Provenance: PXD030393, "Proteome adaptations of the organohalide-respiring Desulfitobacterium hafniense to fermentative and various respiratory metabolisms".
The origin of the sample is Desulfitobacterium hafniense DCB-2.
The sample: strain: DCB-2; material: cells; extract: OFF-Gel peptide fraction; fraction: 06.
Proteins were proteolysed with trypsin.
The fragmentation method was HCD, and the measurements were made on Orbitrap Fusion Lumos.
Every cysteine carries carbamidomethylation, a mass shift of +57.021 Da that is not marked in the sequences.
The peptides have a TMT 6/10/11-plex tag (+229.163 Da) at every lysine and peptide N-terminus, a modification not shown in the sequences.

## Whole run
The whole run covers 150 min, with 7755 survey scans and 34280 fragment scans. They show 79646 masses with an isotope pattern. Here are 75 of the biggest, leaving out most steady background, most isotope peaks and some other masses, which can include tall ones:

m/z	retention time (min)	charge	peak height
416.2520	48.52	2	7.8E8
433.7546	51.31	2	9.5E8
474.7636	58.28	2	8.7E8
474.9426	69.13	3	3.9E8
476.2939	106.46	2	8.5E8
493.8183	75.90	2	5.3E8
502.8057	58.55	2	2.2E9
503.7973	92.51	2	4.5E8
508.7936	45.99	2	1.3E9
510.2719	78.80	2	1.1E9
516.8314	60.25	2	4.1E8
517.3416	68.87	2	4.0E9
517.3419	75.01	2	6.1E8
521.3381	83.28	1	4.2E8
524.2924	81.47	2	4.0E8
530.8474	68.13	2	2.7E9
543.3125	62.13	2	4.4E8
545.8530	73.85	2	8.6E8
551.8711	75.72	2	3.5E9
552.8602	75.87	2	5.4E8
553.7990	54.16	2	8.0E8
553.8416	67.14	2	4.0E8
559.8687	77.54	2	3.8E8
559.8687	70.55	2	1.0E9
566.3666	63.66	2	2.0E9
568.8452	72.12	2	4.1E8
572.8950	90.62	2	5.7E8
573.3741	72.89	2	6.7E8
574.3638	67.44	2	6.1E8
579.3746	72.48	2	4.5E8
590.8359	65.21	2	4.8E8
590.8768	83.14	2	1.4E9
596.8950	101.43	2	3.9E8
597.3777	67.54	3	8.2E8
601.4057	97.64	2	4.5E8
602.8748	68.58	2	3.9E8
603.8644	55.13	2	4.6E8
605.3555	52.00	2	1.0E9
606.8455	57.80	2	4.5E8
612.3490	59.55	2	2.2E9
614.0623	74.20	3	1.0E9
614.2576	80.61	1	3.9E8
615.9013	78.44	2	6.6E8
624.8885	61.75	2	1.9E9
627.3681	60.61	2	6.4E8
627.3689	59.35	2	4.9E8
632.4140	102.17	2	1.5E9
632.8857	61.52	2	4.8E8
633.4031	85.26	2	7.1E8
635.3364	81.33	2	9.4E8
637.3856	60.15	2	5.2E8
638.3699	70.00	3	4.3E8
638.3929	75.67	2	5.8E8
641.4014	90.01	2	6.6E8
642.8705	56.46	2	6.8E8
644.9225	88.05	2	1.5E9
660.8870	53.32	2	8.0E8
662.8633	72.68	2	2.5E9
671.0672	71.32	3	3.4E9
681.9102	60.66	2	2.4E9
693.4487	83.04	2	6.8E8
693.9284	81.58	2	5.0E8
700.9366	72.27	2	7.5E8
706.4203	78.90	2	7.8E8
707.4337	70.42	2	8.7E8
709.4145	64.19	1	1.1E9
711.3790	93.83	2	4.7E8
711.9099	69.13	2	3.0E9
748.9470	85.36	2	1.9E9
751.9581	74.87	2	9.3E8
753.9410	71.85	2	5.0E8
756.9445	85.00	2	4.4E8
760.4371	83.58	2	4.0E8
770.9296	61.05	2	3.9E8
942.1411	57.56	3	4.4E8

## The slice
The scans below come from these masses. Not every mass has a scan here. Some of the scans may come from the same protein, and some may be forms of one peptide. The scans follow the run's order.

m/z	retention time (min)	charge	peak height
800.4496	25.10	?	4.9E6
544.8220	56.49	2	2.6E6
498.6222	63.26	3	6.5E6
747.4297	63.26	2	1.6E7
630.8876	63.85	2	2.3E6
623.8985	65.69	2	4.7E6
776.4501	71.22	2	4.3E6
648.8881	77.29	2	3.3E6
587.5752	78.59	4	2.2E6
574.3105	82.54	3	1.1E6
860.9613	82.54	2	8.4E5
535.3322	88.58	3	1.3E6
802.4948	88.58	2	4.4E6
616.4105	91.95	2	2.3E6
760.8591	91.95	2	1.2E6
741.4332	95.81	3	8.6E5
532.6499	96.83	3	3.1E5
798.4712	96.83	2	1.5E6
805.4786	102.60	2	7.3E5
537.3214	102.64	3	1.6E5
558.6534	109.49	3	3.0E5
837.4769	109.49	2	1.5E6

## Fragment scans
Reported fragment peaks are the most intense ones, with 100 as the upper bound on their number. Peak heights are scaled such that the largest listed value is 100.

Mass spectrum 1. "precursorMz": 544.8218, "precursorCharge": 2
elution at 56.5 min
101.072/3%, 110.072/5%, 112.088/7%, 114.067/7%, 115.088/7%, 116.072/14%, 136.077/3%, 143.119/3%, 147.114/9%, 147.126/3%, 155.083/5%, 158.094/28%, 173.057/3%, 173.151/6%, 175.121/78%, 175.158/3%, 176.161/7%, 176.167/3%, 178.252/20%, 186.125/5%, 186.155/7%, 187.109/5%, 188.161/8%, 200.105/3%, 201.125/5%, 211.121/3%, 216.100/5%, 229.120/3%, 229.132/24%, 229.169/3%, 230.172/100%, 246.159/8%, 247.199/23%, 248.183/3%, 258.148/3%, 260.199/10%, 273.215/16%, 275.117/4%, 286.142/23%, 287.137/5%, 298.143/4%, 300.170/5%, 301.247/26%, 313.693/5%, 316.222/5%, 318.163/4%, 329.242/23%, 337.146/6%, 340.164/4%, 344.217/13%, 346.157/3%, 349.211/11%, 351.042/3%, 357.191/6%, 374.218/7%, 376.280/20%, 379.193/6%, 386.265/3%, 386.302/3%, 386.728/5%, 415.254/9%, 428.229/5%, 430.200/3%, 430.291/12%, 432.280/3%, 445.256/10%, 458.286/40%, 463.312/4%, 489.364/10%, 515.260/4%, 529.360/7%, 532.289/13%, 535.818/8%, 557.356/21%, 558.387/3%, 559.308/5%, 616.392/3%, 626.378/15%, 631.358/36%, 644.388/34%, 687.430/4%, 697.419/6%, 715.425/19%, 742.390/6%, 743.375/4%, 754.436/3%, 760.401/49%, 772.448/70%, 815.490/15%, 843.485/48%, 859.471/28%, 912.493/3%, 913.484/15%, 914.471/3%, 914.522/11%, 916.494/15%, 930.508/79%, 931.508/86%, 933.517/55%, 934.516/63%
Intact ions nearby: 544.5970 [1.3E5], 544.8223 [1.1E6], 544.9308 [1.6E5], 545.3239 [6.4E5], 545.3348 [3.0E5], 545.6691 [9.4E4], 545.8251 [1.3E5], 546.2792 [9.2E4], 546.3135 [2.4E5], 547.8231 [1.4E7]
Fragment assignments: 230.17 = tag ion, 175.12 = y1, 772.45 = b6, 760.40 = y8, 843.49 = b7, 458.29 = b2, 631.36 = y7, 644.39 = b4, 158.09 = y1-NH3, 301.25 = a1, 229.13 = y2-NH3, 329.24 = b1, 557.36 = b3, 715.43 = b5, 815.49 = a7, 626.38 = b4-H2O, 532.29 = y6, 430.29 = a2, 914.52 = b8, 445.26 = y5, 246.16 = y2, 535.82 = parent-H2O^2, 529.36 = a3, 112.09 = Imm-R-NH3, 374.22 = y4, 742.39 = y8-H2O, 357.19 = y4-NH3, 697.42 = b5-H2O, 300.17 = y3-NH3, 216.10 = internal SAG, 287.14 = internal SAGA, 201.13 = internal EV-CO, 428.23 = y5-NH3, 187.11 = internal VS, 743.38 = y8-NH3, 687.43 = a5, 515.26 = y6-NH3, 616.39 = a4, 229.12 = internal EV, 258.15 = internal VSA, 754.44 = b6-H2O, 200.11 = internal AGA
Rank 1: VEVSAGAAR
Confidence: 0.99
Also possible: nothing close

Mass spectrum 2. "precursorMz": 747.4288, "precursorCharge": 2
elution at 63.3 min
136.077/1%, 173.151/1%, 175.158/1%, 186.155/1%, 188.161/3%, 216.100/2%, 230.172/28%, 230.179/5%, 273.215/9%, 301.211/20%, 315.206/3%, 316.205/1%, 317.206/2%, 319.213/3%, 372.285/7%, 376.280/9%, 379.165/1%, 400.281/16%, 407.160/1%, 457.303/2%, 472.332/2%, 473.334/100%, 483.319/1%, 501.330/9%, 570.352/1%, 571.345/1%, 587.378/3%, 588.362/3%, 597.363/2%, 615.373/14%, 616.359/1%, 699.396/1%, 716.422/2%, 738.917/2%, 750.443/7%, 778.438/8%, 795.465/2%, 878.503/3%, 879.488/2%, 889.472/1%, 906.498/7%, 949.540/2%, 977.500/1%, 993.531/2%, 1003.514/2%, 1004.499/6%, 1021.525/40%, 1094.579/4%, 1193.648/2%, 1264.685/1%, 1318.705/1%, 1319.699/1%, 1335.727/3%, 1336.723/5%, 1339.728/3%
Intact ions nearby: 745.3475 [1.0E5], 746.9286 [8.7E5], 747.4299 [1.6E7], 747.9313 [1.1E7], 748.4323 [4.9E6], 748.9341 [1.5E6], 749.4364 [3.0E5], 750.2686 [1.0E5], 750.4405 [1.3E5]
Fragment assignments: 473.33 = y2, 1021.53 = b7, 230.17 = tag ion, 301.21 = b1, 400.28 = b2, 615.37 = b4, 376.28 = y1, 501.33 = b3, 273.22 = a1, 778.44 = b5, 906.50 = b6, 750.44 = a5, 372.29 = a2, 1004.50 = b7-NH3, 1094.58 = y7, 587.38 = a4, 588.36 = y3, 878.50 = a6, 879.49 = y5, 716.42 = y4, 597.36 = b4-H2O, 993.53 = y6, 738.92 = parent-NH3^2, 1003.51 = b7-H2O, 216.10 = internal TN, 1193.65 = y8, 570.35 = y3-H2O, 483.32 = b3-H2O, 136.08 = Imm-Y, 699.40 = y4-NH3, 889.47 = b6-NH3, 379.17 = internal TNY, 407.16 = internal YQD
Rank 1: AVTNYQDPK
Confidence: 0.99
Also possible: nothing close

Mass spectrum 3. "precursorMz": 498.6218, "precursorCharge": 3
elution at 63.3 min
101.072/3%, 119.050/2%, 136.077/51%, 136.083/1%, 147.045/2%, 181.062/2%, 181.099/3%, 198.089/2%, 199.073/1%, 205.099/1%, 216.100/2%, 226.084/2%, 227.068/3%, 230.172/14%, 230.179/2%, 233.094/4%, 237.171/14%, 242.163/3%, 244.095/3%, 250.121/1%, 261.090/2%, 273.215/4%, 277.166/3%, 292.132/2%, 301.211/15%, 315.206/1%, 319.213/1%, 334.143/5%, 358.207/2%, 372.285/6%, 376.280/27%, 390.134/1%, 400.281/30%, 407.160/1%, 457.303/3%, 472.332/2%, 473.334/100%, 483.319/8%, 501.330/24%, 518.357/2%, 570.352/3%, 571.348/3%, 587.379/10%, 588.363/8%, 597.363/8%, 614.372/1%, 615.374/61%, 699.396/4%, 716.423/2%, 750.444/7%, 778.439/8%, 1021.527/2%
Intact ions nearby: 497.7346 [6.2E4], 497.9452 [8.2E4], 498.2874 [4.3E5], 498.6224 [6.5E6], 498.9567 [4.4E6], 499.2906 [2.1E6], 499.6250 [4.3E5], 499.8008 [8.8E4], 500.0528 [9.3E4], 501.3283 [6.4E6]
The same neutral mass as scan 2, in a different charge state and at about the same time. Shared peaks include that scan's b3, b4, b5, b7, y1, y2, y3 and y4.
Fragment assignments: 473.33 = y2, 615.37 = b4, 136.08 = Imm-Y, 400.28 = b2, 376.28 = y1, 501.33 = b3, 301.21 = b1, 237.17 = y2^2, 230.17 = tag ion, 587.38 = a4, 483.32 = b3-H2O, 778.44 = b5, 588.36 = y3, 597.36 = b4-H2O, 750.44 = a5, 372.29 = a2, 699.40 = y4-NH3, 273.22 = a1, 244.10 = internal QD, 570.35 = y3-H2O, 101.07 = Imm-Q, 292.13 = internal YQ, 198.09 = internal TN-H2O, 216.10 = internal TN, 1021.53 = b7, 716.42 = y4, 407.16 = internal YQD
Rank 1: AVTNYQDPK
Confidence: 0.99
Also possible: nothing close

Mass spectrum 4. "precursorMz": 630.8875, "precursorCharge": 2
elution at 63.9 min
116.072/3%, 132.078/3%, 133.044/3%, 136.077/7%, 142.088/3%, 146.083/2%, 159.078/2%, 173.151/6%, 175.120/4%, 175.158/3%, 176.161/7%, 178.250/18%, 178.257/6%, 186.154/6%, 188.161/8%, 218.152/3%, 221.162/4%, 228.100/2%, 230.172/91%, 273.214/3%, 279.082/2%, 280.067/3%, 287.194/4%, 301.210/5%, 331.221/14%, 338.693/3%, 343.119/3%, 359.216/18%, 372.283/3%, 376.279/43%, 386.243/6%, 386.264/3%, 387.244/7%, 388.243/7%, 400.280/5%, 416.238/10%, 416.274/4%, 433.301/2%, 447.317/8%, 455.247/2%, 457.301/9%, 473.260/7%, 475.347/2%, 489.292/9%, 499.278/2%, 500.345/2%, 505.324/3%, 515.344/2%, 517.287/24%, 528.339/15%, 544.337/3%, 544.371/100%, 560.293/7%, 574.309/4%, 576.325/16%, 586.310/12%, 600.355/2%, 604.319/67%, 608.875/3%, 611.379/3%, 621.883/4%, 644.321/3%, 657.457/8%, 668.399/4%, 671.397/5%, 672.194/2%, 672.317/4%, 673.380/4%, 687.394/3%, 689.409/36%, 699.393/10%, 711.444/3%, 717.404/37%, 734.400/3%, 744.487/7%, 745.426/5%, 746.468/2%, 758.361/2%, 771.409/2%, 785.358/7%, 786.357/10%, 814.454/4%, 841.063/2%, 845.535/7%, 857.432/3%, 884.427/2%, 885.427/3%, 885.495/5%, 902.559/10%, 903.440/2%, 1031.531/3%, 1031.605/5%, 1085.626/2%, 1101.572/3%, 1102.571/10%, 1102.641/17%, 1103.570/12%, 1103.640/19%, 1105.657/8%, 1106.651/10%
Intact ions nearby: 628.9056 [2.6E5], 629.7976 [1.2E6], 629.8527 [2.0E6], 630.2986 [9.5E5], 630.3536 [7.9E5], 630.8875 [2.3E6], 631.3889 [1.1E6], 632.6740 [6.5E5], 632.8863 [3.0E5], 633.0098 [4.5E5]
Fragment assignments: 544.37 = y3, 230.17 = tag ion, 604.32 = b4, 376.28 = y1, 717.40 = b5, 689.41 = a5, 517.29 = b3, 359.22 = b1, 576.33 = a4, 331.22 = a1, 586.31 = b4-H2O, 902.56 = y7, 416.24 = b2, 699.39 = b5-H2O, 489.29 = a3, 657.46 = y4, 447.32 = y2, 845.54 = y6, 388.24 = a2, 744.49 = y5, 885.50 = b7, 814.45 = b6, 621.88 = parent-H2O^2, 499.28 = b3-H2O, 159.08 = internal GT
Rank 1: EGTSIPAK
Confidence: 0.99
Also possible: nothing close

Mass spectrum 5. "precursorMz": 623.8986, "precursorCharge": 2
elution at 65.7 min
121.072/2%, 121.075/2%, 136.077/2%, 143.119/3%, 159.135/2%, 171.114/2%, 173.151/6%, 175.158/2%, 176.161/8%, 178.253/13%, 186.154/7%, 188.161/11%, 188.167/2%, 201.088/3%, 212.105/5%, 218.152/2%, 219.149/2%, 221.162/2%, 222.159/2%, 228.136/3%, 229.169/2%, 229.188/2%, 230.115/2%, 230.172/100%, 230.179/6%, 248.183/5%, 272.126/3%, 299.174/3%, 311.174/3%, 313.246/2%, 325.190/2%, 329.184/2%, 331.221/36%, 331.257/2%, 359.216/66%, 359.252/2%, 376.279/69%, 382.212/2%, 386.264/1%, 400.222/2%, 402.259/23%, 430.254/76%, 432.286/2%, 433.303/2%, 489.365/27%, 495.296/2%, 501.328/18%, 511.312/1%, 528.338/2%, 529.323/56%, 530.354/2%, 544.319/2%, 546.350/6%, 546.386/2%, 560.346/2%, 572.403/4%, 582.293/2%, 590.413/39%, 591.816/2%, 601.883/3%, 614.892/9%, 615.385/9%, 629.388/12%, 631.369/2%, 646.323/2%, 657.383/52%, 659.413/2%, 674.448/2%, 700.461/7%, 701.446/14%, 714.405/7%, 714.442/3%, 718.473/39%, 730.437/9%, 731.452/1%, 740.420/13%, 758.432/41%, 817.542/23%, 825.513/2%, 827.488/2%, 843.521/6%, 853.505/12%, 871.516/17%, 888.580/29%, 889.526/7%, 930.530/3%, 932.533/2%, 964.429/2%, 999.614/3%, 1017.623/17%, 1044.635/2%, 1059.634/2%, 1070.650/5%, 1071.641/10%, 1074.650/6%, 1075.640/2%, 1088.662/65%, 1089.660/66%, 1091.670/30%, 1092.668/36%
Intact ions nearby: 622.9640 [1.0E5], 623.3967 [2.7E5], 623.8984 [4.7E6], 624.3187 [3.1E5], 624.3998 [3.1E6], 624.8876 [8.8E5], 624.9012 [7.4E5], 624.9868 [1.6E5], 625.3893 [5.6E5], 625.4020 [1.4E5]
Fragment assignments: 230.17 = tag ion, 430.25 = b2, 376.28 = y1, 359.22 = b1, 529.32 = b3, 657.38 = b4, 758.43 = b5, 590.41 = y3, 718.47 = y4, 331.22 = a1, 888.58 = y6, 489.37 = y2, 402.26 = a2, 817.54 = y5, 501.33 = a3, 871.52 = b6, 701.45 = y4-NH3, 740.42 = b5-H2O, 629.39 = a4, 853.51 = b6-H2O, 730.44 = a5, 614.89 = parent-H2O^2, 615.39 = parent-NH3^2, 700.46 = y4-H2O, 843.52 = a6, 212.11 = internal QT-H2O, 572.40 = y3-H2O, 311.17 = internal VQT-H2O, 299.17 = internal AVQ, 228.14 = internal VQ, 143.12 = internal AV-CO, 400.22 = internal AVQT, 230.12 = internal QT, 329.18 = internal VQT, 359.25 = y1-NH3, 171.11 = internal AV, 511.31 = b3-H2O
Rank 1: EAVQTIK
Confidence: 0.99
Also possible: nothing close

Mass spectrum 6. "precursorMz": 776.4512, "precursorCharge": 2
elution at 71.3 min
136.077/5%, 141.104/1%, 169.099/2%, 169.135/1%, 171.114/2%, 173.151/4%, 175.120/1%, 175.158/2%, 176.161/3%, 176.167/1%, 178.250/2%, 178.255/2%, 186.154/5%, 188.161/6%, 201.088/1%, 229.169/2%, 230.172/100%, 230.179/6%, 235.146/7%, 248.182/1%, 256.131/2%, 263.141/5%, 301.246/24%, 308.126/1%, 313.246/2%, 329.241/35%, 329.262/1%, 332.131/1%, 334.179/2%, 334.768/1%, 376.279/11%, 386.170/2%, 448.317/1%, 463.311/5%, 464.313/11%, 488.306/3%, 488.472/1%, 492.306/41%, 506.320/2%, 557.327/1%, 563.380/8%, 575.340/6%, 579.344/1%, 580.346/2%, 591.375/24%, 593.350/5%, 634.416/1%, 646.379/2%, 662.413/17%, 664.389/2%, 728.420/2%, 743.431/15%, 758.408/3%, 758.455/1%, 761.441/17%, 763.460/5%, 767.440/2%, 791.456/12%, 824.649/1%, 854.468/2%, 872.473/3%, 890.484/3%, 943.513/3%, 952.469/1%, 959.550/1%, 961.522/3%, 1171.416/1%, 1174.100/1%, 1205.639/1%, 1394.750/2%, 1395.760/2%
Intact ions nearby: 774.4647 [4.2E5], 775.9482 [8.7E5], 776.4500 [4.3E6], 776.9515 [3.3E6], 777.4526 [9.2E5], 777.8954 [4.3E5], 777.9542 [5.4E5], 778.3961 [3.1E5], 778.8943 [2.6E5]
Fragment assignments: none made
Rank 1: unidentified

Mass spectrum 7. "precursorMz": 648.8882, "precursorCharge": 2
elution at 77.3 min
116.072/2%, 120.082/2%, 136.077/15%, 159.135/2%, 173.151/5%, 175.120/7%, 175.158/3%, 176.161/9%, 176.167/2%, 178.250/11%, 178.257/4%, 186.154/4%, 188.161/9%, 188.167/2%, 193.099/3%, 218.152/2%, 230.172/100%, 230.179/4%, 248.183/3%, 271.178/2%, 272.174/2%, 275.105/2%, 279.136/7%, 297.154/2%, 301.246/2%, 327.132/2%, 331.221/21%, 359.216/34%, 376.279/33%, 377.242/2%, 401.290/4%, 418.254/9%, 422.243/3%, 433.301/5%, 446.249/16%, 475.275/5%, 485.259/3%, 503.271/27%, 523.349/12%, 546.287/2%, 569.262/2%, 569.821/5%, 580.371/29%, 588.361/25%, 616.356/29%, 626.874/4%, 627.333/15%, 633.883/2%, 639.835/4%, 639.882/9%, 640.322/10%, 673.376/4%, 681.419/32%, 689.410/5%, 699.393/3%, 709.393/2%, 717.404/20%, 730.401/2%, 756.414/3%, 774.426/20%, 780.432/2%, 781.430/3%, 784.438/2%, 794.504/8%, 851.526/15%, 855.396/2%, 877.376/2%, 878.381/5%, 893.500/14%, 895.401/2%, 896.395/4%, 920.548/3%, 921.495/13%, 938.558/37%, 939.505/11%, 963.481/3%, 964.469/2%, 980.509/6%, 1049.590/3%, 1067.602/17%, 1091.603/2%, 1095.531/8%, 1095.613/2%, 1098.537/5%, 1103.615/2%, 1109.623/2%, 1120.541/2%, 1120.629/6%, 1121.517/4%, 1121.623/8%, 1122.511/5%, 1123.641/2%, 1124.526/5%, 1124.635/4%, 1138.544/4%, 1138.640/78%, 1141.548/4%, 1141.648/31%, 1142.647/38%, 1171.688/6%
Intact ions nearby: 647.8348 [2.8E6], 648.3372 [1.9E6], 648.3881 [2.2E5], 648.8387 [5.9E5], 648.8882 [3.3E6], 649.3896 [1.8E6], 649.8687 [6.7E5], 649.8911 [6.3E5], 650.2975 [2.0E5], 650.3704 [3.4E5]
Fragment assignments: 230.17 = tag ion, 938.56 = y7, 359.22 = b1, 376.28 = y1, 681.42 = y4, 580.37 = y3, 616.36 = b4, 503.27 = b3, 588.36 = a4, 331.22 = a1, 774.43 = b6, 717.40 = b5, 446.25 = b2, 851.53 = y6, 893.50 = a7, 921.50 = b7, 523.35 = y2, 639.88 = parent-H2O^2, 418.25 = a2, 794.50 = y5, 689.41 = a5, 475.28 = a3, 699.39 = b5-H2O, 756.41 = b6-H2O, 920.55 = y7-H2O, 485.26 = b3-H2O, 120.08 = Imm-F
Rank 1: ESGLTGFK
Confidence: 0.99
Also possible: nothing close

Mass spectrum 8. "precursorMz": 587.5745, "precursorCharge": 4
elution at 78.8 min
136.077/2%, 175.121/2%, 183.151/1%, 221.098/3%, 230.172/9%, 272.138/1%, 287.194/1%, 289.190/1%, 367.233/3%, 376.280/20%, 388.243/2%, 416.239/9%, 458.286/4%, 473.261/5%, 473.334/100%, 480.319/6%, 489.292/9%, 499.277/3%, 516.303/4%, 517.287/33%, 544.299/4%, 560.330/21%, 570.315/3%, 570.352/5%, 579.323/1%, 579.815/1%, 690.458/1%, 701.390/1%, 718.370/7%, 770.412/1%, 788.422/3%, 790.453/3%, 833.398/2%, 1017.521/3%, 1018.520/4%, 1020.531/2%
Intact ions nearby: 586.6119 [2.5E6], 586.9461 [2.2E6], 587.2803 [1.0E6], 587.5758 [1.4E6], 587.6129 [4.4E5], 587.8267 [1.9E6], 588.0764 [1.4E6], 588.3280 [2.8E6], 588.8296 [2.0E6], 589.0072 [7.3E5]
Fragment assignments: none made
Rank 1: unknown

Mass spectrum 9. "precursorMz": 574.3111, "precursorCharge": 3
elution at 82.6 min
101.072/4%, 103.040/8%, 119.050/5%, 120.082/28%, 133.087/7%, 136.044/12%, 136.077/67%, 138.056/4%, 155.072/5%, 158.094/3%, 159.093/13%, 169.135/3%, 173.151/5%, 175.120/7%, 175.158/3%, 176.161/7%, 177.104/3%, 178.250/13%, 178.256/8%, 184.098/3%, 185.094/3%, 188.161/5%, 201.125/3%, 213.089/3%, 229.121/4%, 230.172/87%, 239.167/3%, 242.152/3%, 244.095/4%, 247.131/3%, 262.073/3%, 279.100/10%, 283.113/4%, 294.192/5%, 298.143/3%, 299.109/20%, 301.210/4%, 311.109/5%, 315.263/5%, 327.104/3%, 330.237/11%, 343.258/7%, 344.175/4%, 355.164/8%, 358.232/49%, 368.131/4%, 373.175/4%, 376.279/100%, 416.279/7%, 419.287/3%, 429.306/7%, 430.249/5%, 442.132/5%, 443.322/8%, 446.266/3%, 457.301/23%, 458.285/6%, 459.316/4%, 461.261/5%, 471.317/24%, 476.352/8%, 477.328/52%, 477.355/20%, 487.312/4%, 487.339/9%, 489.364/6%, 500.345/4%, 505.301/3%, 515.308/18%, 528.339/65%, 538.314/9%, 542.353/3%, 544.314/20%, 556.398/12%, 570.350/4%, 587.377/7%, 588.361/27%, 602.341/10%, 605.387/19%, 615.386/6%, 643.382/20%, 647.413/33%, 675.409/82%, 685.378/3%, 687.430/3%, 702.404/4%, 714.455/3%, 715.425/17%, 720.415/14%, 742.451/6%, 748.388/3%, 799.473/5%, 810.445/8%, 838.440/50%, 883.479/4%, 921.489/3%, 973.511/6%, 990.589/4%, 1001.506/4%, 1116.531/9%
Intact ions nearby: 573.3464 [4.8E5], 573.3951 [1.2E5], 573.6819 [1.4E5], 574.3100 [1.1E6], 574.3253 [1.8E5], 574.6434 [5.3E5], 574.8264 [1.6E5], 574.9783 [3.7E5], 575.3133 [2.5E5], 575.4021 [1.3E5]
Fragment assignments: 376.28 = y1, 230.17 = tag ion, 675.41 = b4, 136.08 = Imm-Y, 528.34 = b3, 477.33 = y2, 838.44 = b5, 358.23 = b1, 647.41 = a4, 120.08 = Imm-F, 588.36 = y3-NH3, 471.32 = b2, 299.11 = internal M[+31.9898]Y-CO, 605.39 = y3, 720.42 = y4, 330.24 = a1, 279.10 = internal YD, 1116.53 = b7, 810.45 = a5, 443.32 = a2, 587.38 = y3-H2O, 973.51 = a6, 294.19 = y3-H2O^2, 311.11 = internal FM[+31.9898], 442.13 = internal M[+31.9898]YD, 459.32 = y2-H2O, 101.07 = Imm-Q, 368.13 = internal GFM[+31.9898], 702.40 = y4-H2O, 244.10 = internal DQ, 500.35 = a3, 883.48 = y5, 283.11 = internal FM[+31.9898]-CO, 1001.51 = b6, 239.17 = y2^2, 327.10 = internal M[+31.9898]Y
Rank 1: QLGFM[+31.9898]YDQTK
Confidence: 0.90
Also possible: nothing close

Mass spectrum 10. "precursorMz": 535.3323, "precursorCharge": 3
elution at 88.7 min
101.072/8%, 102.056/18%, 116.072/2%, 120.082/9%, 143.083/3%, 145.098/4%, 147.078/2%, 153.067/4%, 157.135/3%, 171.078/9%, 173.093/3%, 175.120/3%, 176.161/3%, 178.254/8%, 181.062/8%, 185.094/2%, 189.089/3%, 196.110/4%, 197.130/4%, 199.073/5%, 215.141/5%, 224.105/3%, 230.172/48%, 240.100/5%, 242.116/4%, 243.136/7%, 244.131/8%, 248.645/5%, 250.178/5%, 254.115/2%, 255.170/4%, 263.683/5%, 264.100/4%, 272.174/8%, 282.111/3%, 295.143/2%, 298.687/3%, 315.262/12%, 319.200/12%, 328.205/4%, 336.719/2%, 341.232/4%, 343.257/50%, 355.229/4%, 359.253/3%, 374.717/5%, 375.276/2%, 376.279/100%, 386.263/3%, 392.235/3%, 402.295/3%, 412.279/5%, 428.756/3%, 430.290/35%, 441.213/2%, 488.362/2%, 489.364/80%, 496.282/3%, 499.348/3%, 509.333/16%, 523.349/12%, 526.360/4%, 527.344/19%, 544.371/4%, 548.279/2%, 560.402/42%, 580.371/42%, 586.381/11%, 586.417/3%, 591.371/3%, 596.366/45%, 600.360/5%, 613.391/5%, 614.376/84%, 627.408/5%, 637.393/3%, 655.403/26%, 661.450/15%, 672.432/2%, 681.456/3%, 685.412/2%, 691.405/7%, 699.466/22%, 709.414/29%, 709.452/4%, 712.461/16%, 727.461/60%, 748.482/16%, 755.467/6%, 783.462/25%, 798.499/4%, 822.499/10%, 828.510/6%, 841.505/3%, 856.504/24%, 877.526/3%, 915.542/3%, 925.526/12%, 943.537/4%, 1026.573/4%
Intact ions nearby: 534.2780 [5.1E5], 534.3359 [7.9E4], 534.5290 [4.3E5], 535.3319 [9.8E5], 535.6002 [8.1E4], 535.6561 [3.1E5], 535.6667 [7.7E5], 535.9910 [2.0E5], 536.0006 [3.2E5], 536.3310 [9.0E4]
Fragment assignments: 376.28 = y1, 614.38 = b4, 489.36 = y2, 727.46 = b5, 343.26 = b1, 230.17 = tag ion, 596.37 = b4-H2O, 560.40 = y3, 430.29 = b2, 856.50 = b6, 699.47 = a5, 527.34 = b3, 102.06 = Imm-E, 748.48 = y5, 509.33 = b3-H2O, 661.45 = y4, 925.53 = b7-H2O, 315.26 = a1, 586.38 = a4, 171.08 = internal ST-H2O, 243.14 = internal LE, 828.51 = a6, 215.14 = internal LE-CO, 412.28 = b2-H2O, 943.54 = b7, 1026.57 = b8-H2O, 709.45 = b5-H2O, 145.10 = internal TA-CO, 392.24 = y9^3, 877.53 = y6, 402.30 = a2, 173.09 = internal TA, 189.09 = internal ST, 499.35 = a3, 915.54 = a7, 359.25 = y1-NH3, 185.09 = internal SP
Rank 1: LSPSLESTALK
Confidence: 0.99
Also possible: nothing close

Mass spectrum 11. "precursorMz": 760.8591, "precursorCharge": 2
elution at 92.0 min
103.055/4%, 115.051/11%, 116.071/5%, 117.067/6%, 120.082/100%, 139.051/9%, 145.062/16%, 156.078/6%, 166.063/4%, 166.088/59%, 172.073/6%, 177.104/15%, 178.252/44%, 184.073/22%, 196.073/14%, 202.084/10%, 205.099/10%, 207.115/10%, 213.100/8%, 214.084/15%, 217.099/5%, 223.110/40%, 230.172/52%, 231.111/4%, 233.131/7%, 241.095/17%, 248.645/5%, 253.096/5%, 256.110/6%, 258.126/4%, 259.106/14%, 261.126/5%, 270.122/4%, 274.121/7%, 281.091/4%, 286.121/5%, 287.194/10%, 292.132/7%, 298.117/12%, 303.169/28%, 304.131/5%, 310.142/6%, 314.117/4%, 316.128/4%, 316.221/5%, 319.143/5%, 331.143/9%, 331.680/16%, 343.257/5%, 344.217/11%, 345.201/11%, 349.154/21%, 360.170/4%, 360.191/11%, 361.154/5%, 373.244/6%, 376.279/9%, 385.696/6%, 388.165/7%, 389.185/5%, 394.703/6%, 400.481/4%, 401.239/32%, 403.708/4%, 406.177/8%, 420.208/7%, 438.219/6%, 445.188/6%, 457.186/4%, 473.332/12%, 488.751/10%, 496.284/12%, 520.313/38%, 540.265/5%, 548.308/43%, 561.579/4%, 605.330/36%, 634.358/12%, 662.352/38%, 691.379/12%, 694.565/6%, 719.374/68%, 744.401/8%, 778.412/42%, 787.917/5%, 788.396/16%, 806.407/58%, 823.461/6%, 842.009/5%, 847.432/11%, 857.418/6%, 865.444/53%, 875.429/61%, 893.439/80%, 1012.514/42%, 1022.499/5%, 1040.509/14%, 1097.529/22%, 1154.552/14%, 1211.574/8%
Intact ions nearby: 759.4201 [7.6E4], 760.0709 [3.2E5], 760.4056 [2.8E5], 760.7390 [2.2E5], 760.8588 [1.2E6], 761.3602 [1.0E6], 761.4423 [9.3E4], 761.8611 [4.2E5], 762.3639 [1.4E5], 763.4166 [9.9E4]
Fragment assignments: 120.08 = Imm-F, 893.44 = b9, 719.37 = b7, 875.43 = b9-H2O, 166.09 = y1, 806.41 = b8, 865.44 = a9, 230.17 = tag ion, 548.31 = b4, 778.41 = a8, 1012.51 = a10, 223.11 = y2, 662.35 = b6, 520.31 = a4, 605.33 = b5, 401.24 = b3, 1097.53 = b11, 184.07 = internal GGS-H2O, 349.15 = y4-H2O, 788.40 = b8-H2O, 145.06 = internal GS, 1154.55 = b12, 1040.51 = b10, 259.11 = internal GGGS, 691.38 = a7, 634.36 = a6, 115.05 = internal GG, 344.22 = b2, 202.08 = internal GGS, 205.10 = y2-H2O, 287.19 = b1, 1211.57 = b13, 406.18 = y5-H2O, 292.13 = y3-H2O, 310.14 = y3, 373.24 = a3, 172.07 = internal GGG, 117.07 = internal GS-CO, 319.14 = internal GGFG, 1022.50 = b10-H2O, 316.22 = a2
Rank 1: GGGFGGGSSFGGGSGF
Confidence: 0.99
Also possible: nothing close

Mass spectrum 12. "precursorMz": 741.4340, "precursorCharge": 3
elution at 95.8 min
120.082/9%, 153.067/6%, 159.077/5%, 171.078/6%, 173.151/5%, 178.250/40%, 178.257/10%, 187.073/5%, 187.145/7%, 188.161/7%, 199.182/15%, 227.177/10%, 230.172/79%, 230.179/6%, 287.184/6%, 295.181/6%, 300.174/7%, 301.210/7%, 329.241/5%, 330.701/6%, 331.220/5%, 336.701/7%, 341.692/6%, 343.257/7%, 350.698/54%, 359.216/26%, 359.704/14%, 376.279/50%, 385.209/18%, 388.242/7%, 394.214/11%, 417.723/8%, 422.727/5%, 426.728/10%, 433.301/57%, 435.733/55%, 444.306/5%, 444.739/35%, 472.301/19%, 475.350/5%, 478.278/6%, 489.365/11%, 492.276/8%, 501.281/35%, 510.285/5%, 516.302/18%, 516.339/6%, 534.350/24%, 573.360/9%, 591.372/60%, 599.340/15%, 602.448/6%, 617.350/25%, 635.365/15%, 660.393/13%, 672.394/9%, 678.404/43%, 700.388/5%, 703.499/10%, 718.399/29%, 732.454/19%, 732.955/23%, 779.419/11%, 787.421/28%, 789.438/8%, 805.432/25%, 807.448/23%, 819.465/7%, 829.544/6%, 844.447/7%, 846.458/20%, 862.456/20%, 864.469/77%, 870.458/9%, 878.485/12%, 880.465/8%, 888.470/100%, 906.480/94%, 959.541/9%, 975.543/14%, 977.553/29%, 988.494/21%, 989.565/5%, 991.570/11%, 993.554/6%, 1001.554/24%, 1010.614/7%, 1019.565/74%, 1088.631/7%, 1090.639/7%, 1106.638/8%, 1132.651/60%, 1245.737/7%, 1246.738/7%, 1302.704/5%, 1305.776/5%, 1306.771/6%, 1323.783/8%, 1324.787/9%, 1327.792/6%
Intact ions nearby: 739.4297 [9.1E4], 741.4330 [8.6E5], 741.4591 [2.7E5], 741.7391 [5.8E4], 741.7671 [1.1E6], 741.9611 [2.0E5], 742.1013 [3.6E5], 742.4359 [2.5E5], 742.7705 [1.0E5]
Fragment assignments: 888.47 = b7-H2O, 906.48 = b7, 230.17 = tag ion, 864.47 = y7, 1019.57 = b8, 591.37 = y4, 1132.65 = b9, 433.30 = y2, 376.28 = y1, 678.40 = y5, 977.55 = y8, 718.40 = b5, 787.42 = b6-H2O, 805.43 = b6, 617.35 = b4, 1001.55 = b8-H2O, 534.35 = y3, 807.45 = y6, 846.46 = y7-H2O, 516.30 = b3, 199.18 = internal IL-CO, 599.34 = b4-H2O, 660.39 = y5-H2O, 878.49 = a7, 991.57 = a8, 227.18 = internal IL, 573.36 = y4-H2O, 959.54 = y8-H2O, 789.44 = y6-H2O, 388.24 = b2, 1090.64 = y9, 1246.74 = b10 13C, 1245.74 = b10, 301.21 = b1, 287.18 = y4-H2O^2, 330.70 = y5-H2O^2, 516.34 = y3-H2O, 159.08 = internal GT, 700.39 = b5-H2O, 187.07 = internal GE
Rank 1: ASQTTSTILILGESGTGK
Confidence: 0.99
Also possible: nothing close

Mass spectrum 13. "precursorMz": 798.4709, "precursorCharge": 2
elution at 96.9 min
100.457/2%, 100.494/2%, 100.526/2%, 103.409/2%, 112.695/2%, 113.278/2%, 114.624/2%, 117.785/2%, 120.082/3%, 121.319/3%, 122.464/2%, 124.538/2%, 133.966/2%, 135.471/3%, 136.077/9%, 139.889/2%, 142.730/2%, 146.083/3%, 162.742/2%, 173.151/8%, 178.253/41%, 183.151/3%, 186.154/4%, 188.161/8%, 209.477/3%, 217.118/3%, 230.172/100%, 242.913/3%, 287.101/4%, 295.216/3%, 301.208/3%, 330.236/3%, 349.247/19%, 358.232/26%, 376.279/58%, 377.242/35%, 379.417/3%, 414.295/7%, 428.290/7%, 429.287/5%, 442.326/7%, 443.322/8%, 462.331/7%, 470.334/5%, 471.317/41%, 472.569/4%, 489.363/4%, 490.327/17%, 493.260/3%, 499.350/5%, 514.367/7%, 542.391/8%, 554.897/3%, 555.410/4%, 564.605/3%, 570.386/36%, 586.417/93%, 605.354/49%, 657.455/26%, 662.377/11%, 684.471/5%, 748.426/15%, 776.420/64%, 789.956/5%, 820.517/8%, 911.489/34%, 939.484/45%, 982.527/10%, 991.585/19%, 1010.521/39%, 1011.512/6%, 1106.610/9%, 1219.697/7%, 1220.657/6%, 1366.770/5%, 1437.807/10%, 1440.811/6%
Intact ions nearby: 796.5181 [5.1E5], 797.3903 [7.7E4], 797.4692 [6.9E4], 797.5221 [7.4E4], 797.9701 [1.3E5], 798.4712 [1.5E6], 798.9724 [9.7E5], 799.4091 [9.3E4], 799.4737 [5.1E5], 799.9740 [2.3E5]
Fragment assignments: 230.17 = tag ion, 586.42 = y3, 776.42 = b5, 376.28 = y1, 605.35 = b3, 939.48 = b6, 1010.52 = b7, 377.24 = b1, 911.49 = a6, 657.46 = y4, 349.25 = a1, 991.59 = y7, 490.33 = b2, 748.43 = a5, 662.38 = b4, 982.53 = a7, 136.08 = Imm-Y, 1106.61 = y8, 820.52 = y5, 1219.70 = y9, 462.33 = a2, 1220.66 = b9, 789.96 = parent-NH3^2, 489.36 = y2, 287.10 = internal DGN, 120.08 = Imm-F
Rank 1: FLDGNYAPIK
Confidence: 0.99
Also possible: nothing close

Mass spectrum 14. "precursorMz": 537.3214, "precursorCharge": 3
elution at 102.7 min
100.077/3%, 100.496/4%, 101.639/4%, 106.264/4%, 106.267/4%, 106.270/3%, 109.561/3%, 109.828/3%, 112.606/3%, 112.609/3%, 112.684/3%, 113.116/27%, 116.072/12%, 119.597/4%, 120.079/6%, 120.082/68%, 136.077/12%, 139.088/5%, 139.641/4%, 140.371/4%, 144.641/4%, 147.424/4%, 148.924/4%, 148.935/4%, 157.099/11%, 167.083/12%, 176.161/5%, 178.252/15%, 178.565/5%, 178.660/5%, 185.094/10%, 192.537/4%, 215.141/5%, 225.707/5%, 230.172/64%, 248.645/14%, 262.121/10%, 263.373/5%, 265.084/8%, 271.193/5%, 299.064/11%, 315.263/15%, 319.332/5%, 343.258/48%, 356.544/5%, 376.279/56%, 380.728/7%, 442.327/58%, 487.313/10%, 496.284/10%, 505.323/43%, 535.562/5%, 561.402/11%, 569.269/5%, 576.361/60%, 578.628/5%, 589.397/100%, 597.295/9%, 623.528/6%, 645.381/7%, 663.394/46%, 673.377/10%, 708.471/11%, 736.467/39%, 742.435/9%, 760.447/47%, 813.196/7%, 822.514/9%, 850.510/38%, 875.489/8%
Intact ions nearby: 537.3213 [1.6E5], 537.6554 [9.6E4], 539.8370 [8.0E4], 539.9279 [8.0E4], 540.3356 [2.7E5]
Fragment assignments: 589.40 = b3, 120.08 = Imm-F, 230.17 = tag ion, 576.36 = y3, 442.33 = b2, 376.28 = y1, 343.26 = b1, 760.45 = y5, 663.39 = y4, 505.32 = y2, 736.47 = b4, 850.51 = b5, 315.26 = a1, 167.08 = internal PS-H2O, 708.47 = a4, 561.40 = a3, 157.10 = internal PS-CO, 262.12 = internal FN, 487.31 = y2-H2O, 185.09 = internal PS, 742.44 = y5-H2O, 822.51 = a5, 645.38 = y4-H2O, 380.73 = y5^2
Rank 1: IVFFNPSAEK
Confidence: 0.99
Also possible: nothing close

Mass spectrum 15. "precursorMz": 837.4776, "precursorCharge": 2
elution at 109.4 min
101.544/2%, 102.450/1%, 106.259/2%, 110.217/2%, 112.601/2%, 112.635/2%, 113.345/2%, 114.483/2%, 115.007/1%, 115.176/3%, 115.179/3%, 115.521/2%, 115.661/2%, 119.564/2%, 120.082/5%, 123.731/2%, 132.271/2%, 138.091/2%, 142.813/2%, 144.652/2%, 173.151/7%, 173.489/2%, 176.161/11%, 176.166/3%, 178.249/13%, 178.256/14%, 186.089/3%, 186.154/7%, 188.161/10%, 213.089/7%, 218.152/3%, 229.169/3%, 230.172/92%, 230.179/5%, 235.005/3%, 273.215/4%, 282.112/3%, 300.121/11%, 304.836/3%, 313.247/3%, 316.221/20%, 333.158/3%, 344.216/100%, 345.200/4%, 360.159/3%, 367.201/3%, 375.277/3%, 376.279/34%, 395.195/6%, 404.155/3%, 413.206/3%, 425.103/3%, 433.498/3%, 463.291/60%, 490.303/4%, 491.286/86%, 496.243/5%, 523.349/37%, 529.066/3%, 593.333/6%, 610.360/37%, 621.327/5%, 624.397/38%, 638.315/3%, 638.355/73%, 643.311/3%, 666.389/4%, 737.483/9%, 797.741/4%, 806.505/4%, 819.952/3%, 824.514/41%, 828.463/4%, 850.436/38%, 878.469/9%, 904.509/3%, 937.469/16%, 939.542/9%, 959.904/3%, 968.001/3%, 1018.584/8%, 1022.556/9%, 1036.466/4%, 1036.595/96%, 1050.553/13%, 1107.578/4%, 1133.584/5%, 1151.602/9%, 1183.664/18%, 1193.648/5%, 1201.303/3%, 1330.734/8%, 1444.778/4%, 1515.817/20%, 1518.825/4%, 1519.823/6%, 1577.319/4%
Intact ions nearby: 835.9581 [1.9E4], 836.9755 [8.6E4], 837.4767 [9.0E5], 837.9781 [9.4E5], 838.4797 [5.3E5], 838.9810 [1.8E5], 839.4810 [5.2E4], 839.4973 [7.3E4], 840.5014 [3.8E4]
Fragment assignments: 344.22 = b1, 1036.60 = y7, 230.17 = tag ion, 491.29 = b2, 638.36 = b3, 463.29 = a2, 824.51 = y5, 850.44 = b5, 624.40 = y3, 610.36 = a3, 523.35 = y2, 376.28 = y1, 316.22 = a1, 1183.66 = y8, 937.47 = b6, 1050.55 = b7, 300.12 = internal PDS, 1022.56 = a7, 939.54 = y6, 1151.60 = b8, 737.48 = y4, 1330.73 = y9, 1018.58 = y7-H2O, 213.09 = internal PD, 120.08 = Imm-F, 1133.58 = b8-H2O, 621.33 = b3-NH3, 828.46 = parent-H2O^2, 806.51 = y5-H2O, 282.11 = internal PDS-H2O, 413.21 = internal PDSL, 360.16 = internal FPD
Rank 1: NFFPDSLTFK
Confidence: 0.99
Also possible: nothing close

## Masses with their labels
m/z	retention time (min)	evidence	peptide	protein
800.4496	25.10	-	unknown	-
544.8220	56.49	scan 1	VEVSAGAAR	ABC transporter related (B8G1I7)
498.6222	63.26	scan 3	AVTNYQDPK	pdxS
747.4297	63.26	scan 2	AVTNYQDPK	pdxS
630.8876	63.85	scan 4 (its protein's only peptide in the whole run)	EGTSIPAK	Stage 0 sporulation protein A homolog (B8FP86) (rests on one peptide)
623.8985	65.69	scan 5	EAVQTIK	Cobalamin B12-binding domain protein (B8FZU3)
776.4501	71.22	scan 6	unknown	-
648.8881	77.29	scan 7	ESGLTGFK	Cobalamin B12-binding domain protein (B8FZU3)
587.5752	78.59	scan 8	unknown	-
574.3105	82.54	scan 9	QLGFM[+31.9898]YDQTK	4Fe-4S ferredoxin iron-sulfur binding domain protein (B8G2M8)
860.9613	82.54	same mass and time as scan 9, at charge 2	QLGFM[+31.9898]YDQTK	4Fe-4S ferredoxin iron-sulfur binding domain protein (B8G2M8)
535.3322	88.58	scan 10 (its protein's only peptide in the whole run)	LSPSLESTALK	MazG nucleotide pyrophosphohydrolase (B8FVM9) (rests on one peptide)
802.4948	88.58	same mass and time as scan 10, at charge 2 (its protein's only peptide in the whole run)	LSPSLESTALK	MazG nucleotide pyrophosphohydrolase (B8FVM9) (rests on one peptide)
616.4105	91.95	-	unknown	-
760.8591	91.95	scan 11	GGGFGGGSSFGGGSGF	KRT2 of Homo sapiens (or a close relative), a contaminant
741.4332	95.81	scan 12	ASQTTSTILILGESGTGK	PAS modulated sigma54 specific transcriptional regulator, Fis family (B8FXH0)
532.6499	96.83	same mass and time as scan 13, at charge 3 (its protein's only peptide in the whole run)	FLDGNYAPIK	AAA ATPase (B8FRF3) (rests on one peptide)
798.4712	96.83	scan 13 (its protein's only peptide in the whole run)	FLDGNYAPIK	AAA ATPase (B8FRF3) (rests on one peptide)
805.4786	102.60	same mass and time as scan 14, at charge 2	IVFFNPSAEK	PAS modulated sigma54 specific transcriptional regulator, Fis family (B8FXH0)
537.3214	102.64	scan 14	IVFFNPSAEK	PAS modulated sigma54 specific transcriptional regulator, Fis family (B8FXH0)
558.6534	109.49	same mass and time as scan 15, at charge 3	NFFPDSLTFK	PAS modulated sigma54 specific transcriptional regulator, Fis family (B8FXH0)
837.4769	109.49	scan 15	NFFPDSLTFK	PAS modulated sigma54 specific transcriptional regulator, Fis family (B8FXH0)

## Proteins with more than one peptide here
- Scans 5 and 7: 2 peptides of Cobalamin B12-binding domain protein (Dhaf_1107, B8FZU3). These scans cover residues 158-172 of its 210 residues.
- Scans 12, 14 and 15: 3 peptides of PAS modulated sigma54 specific transcriptional regulator, Fis family (Dhaf_2866, B8FXH0). These scans cover residues 163-172, 188-197 and 413-430 of its 703 residues.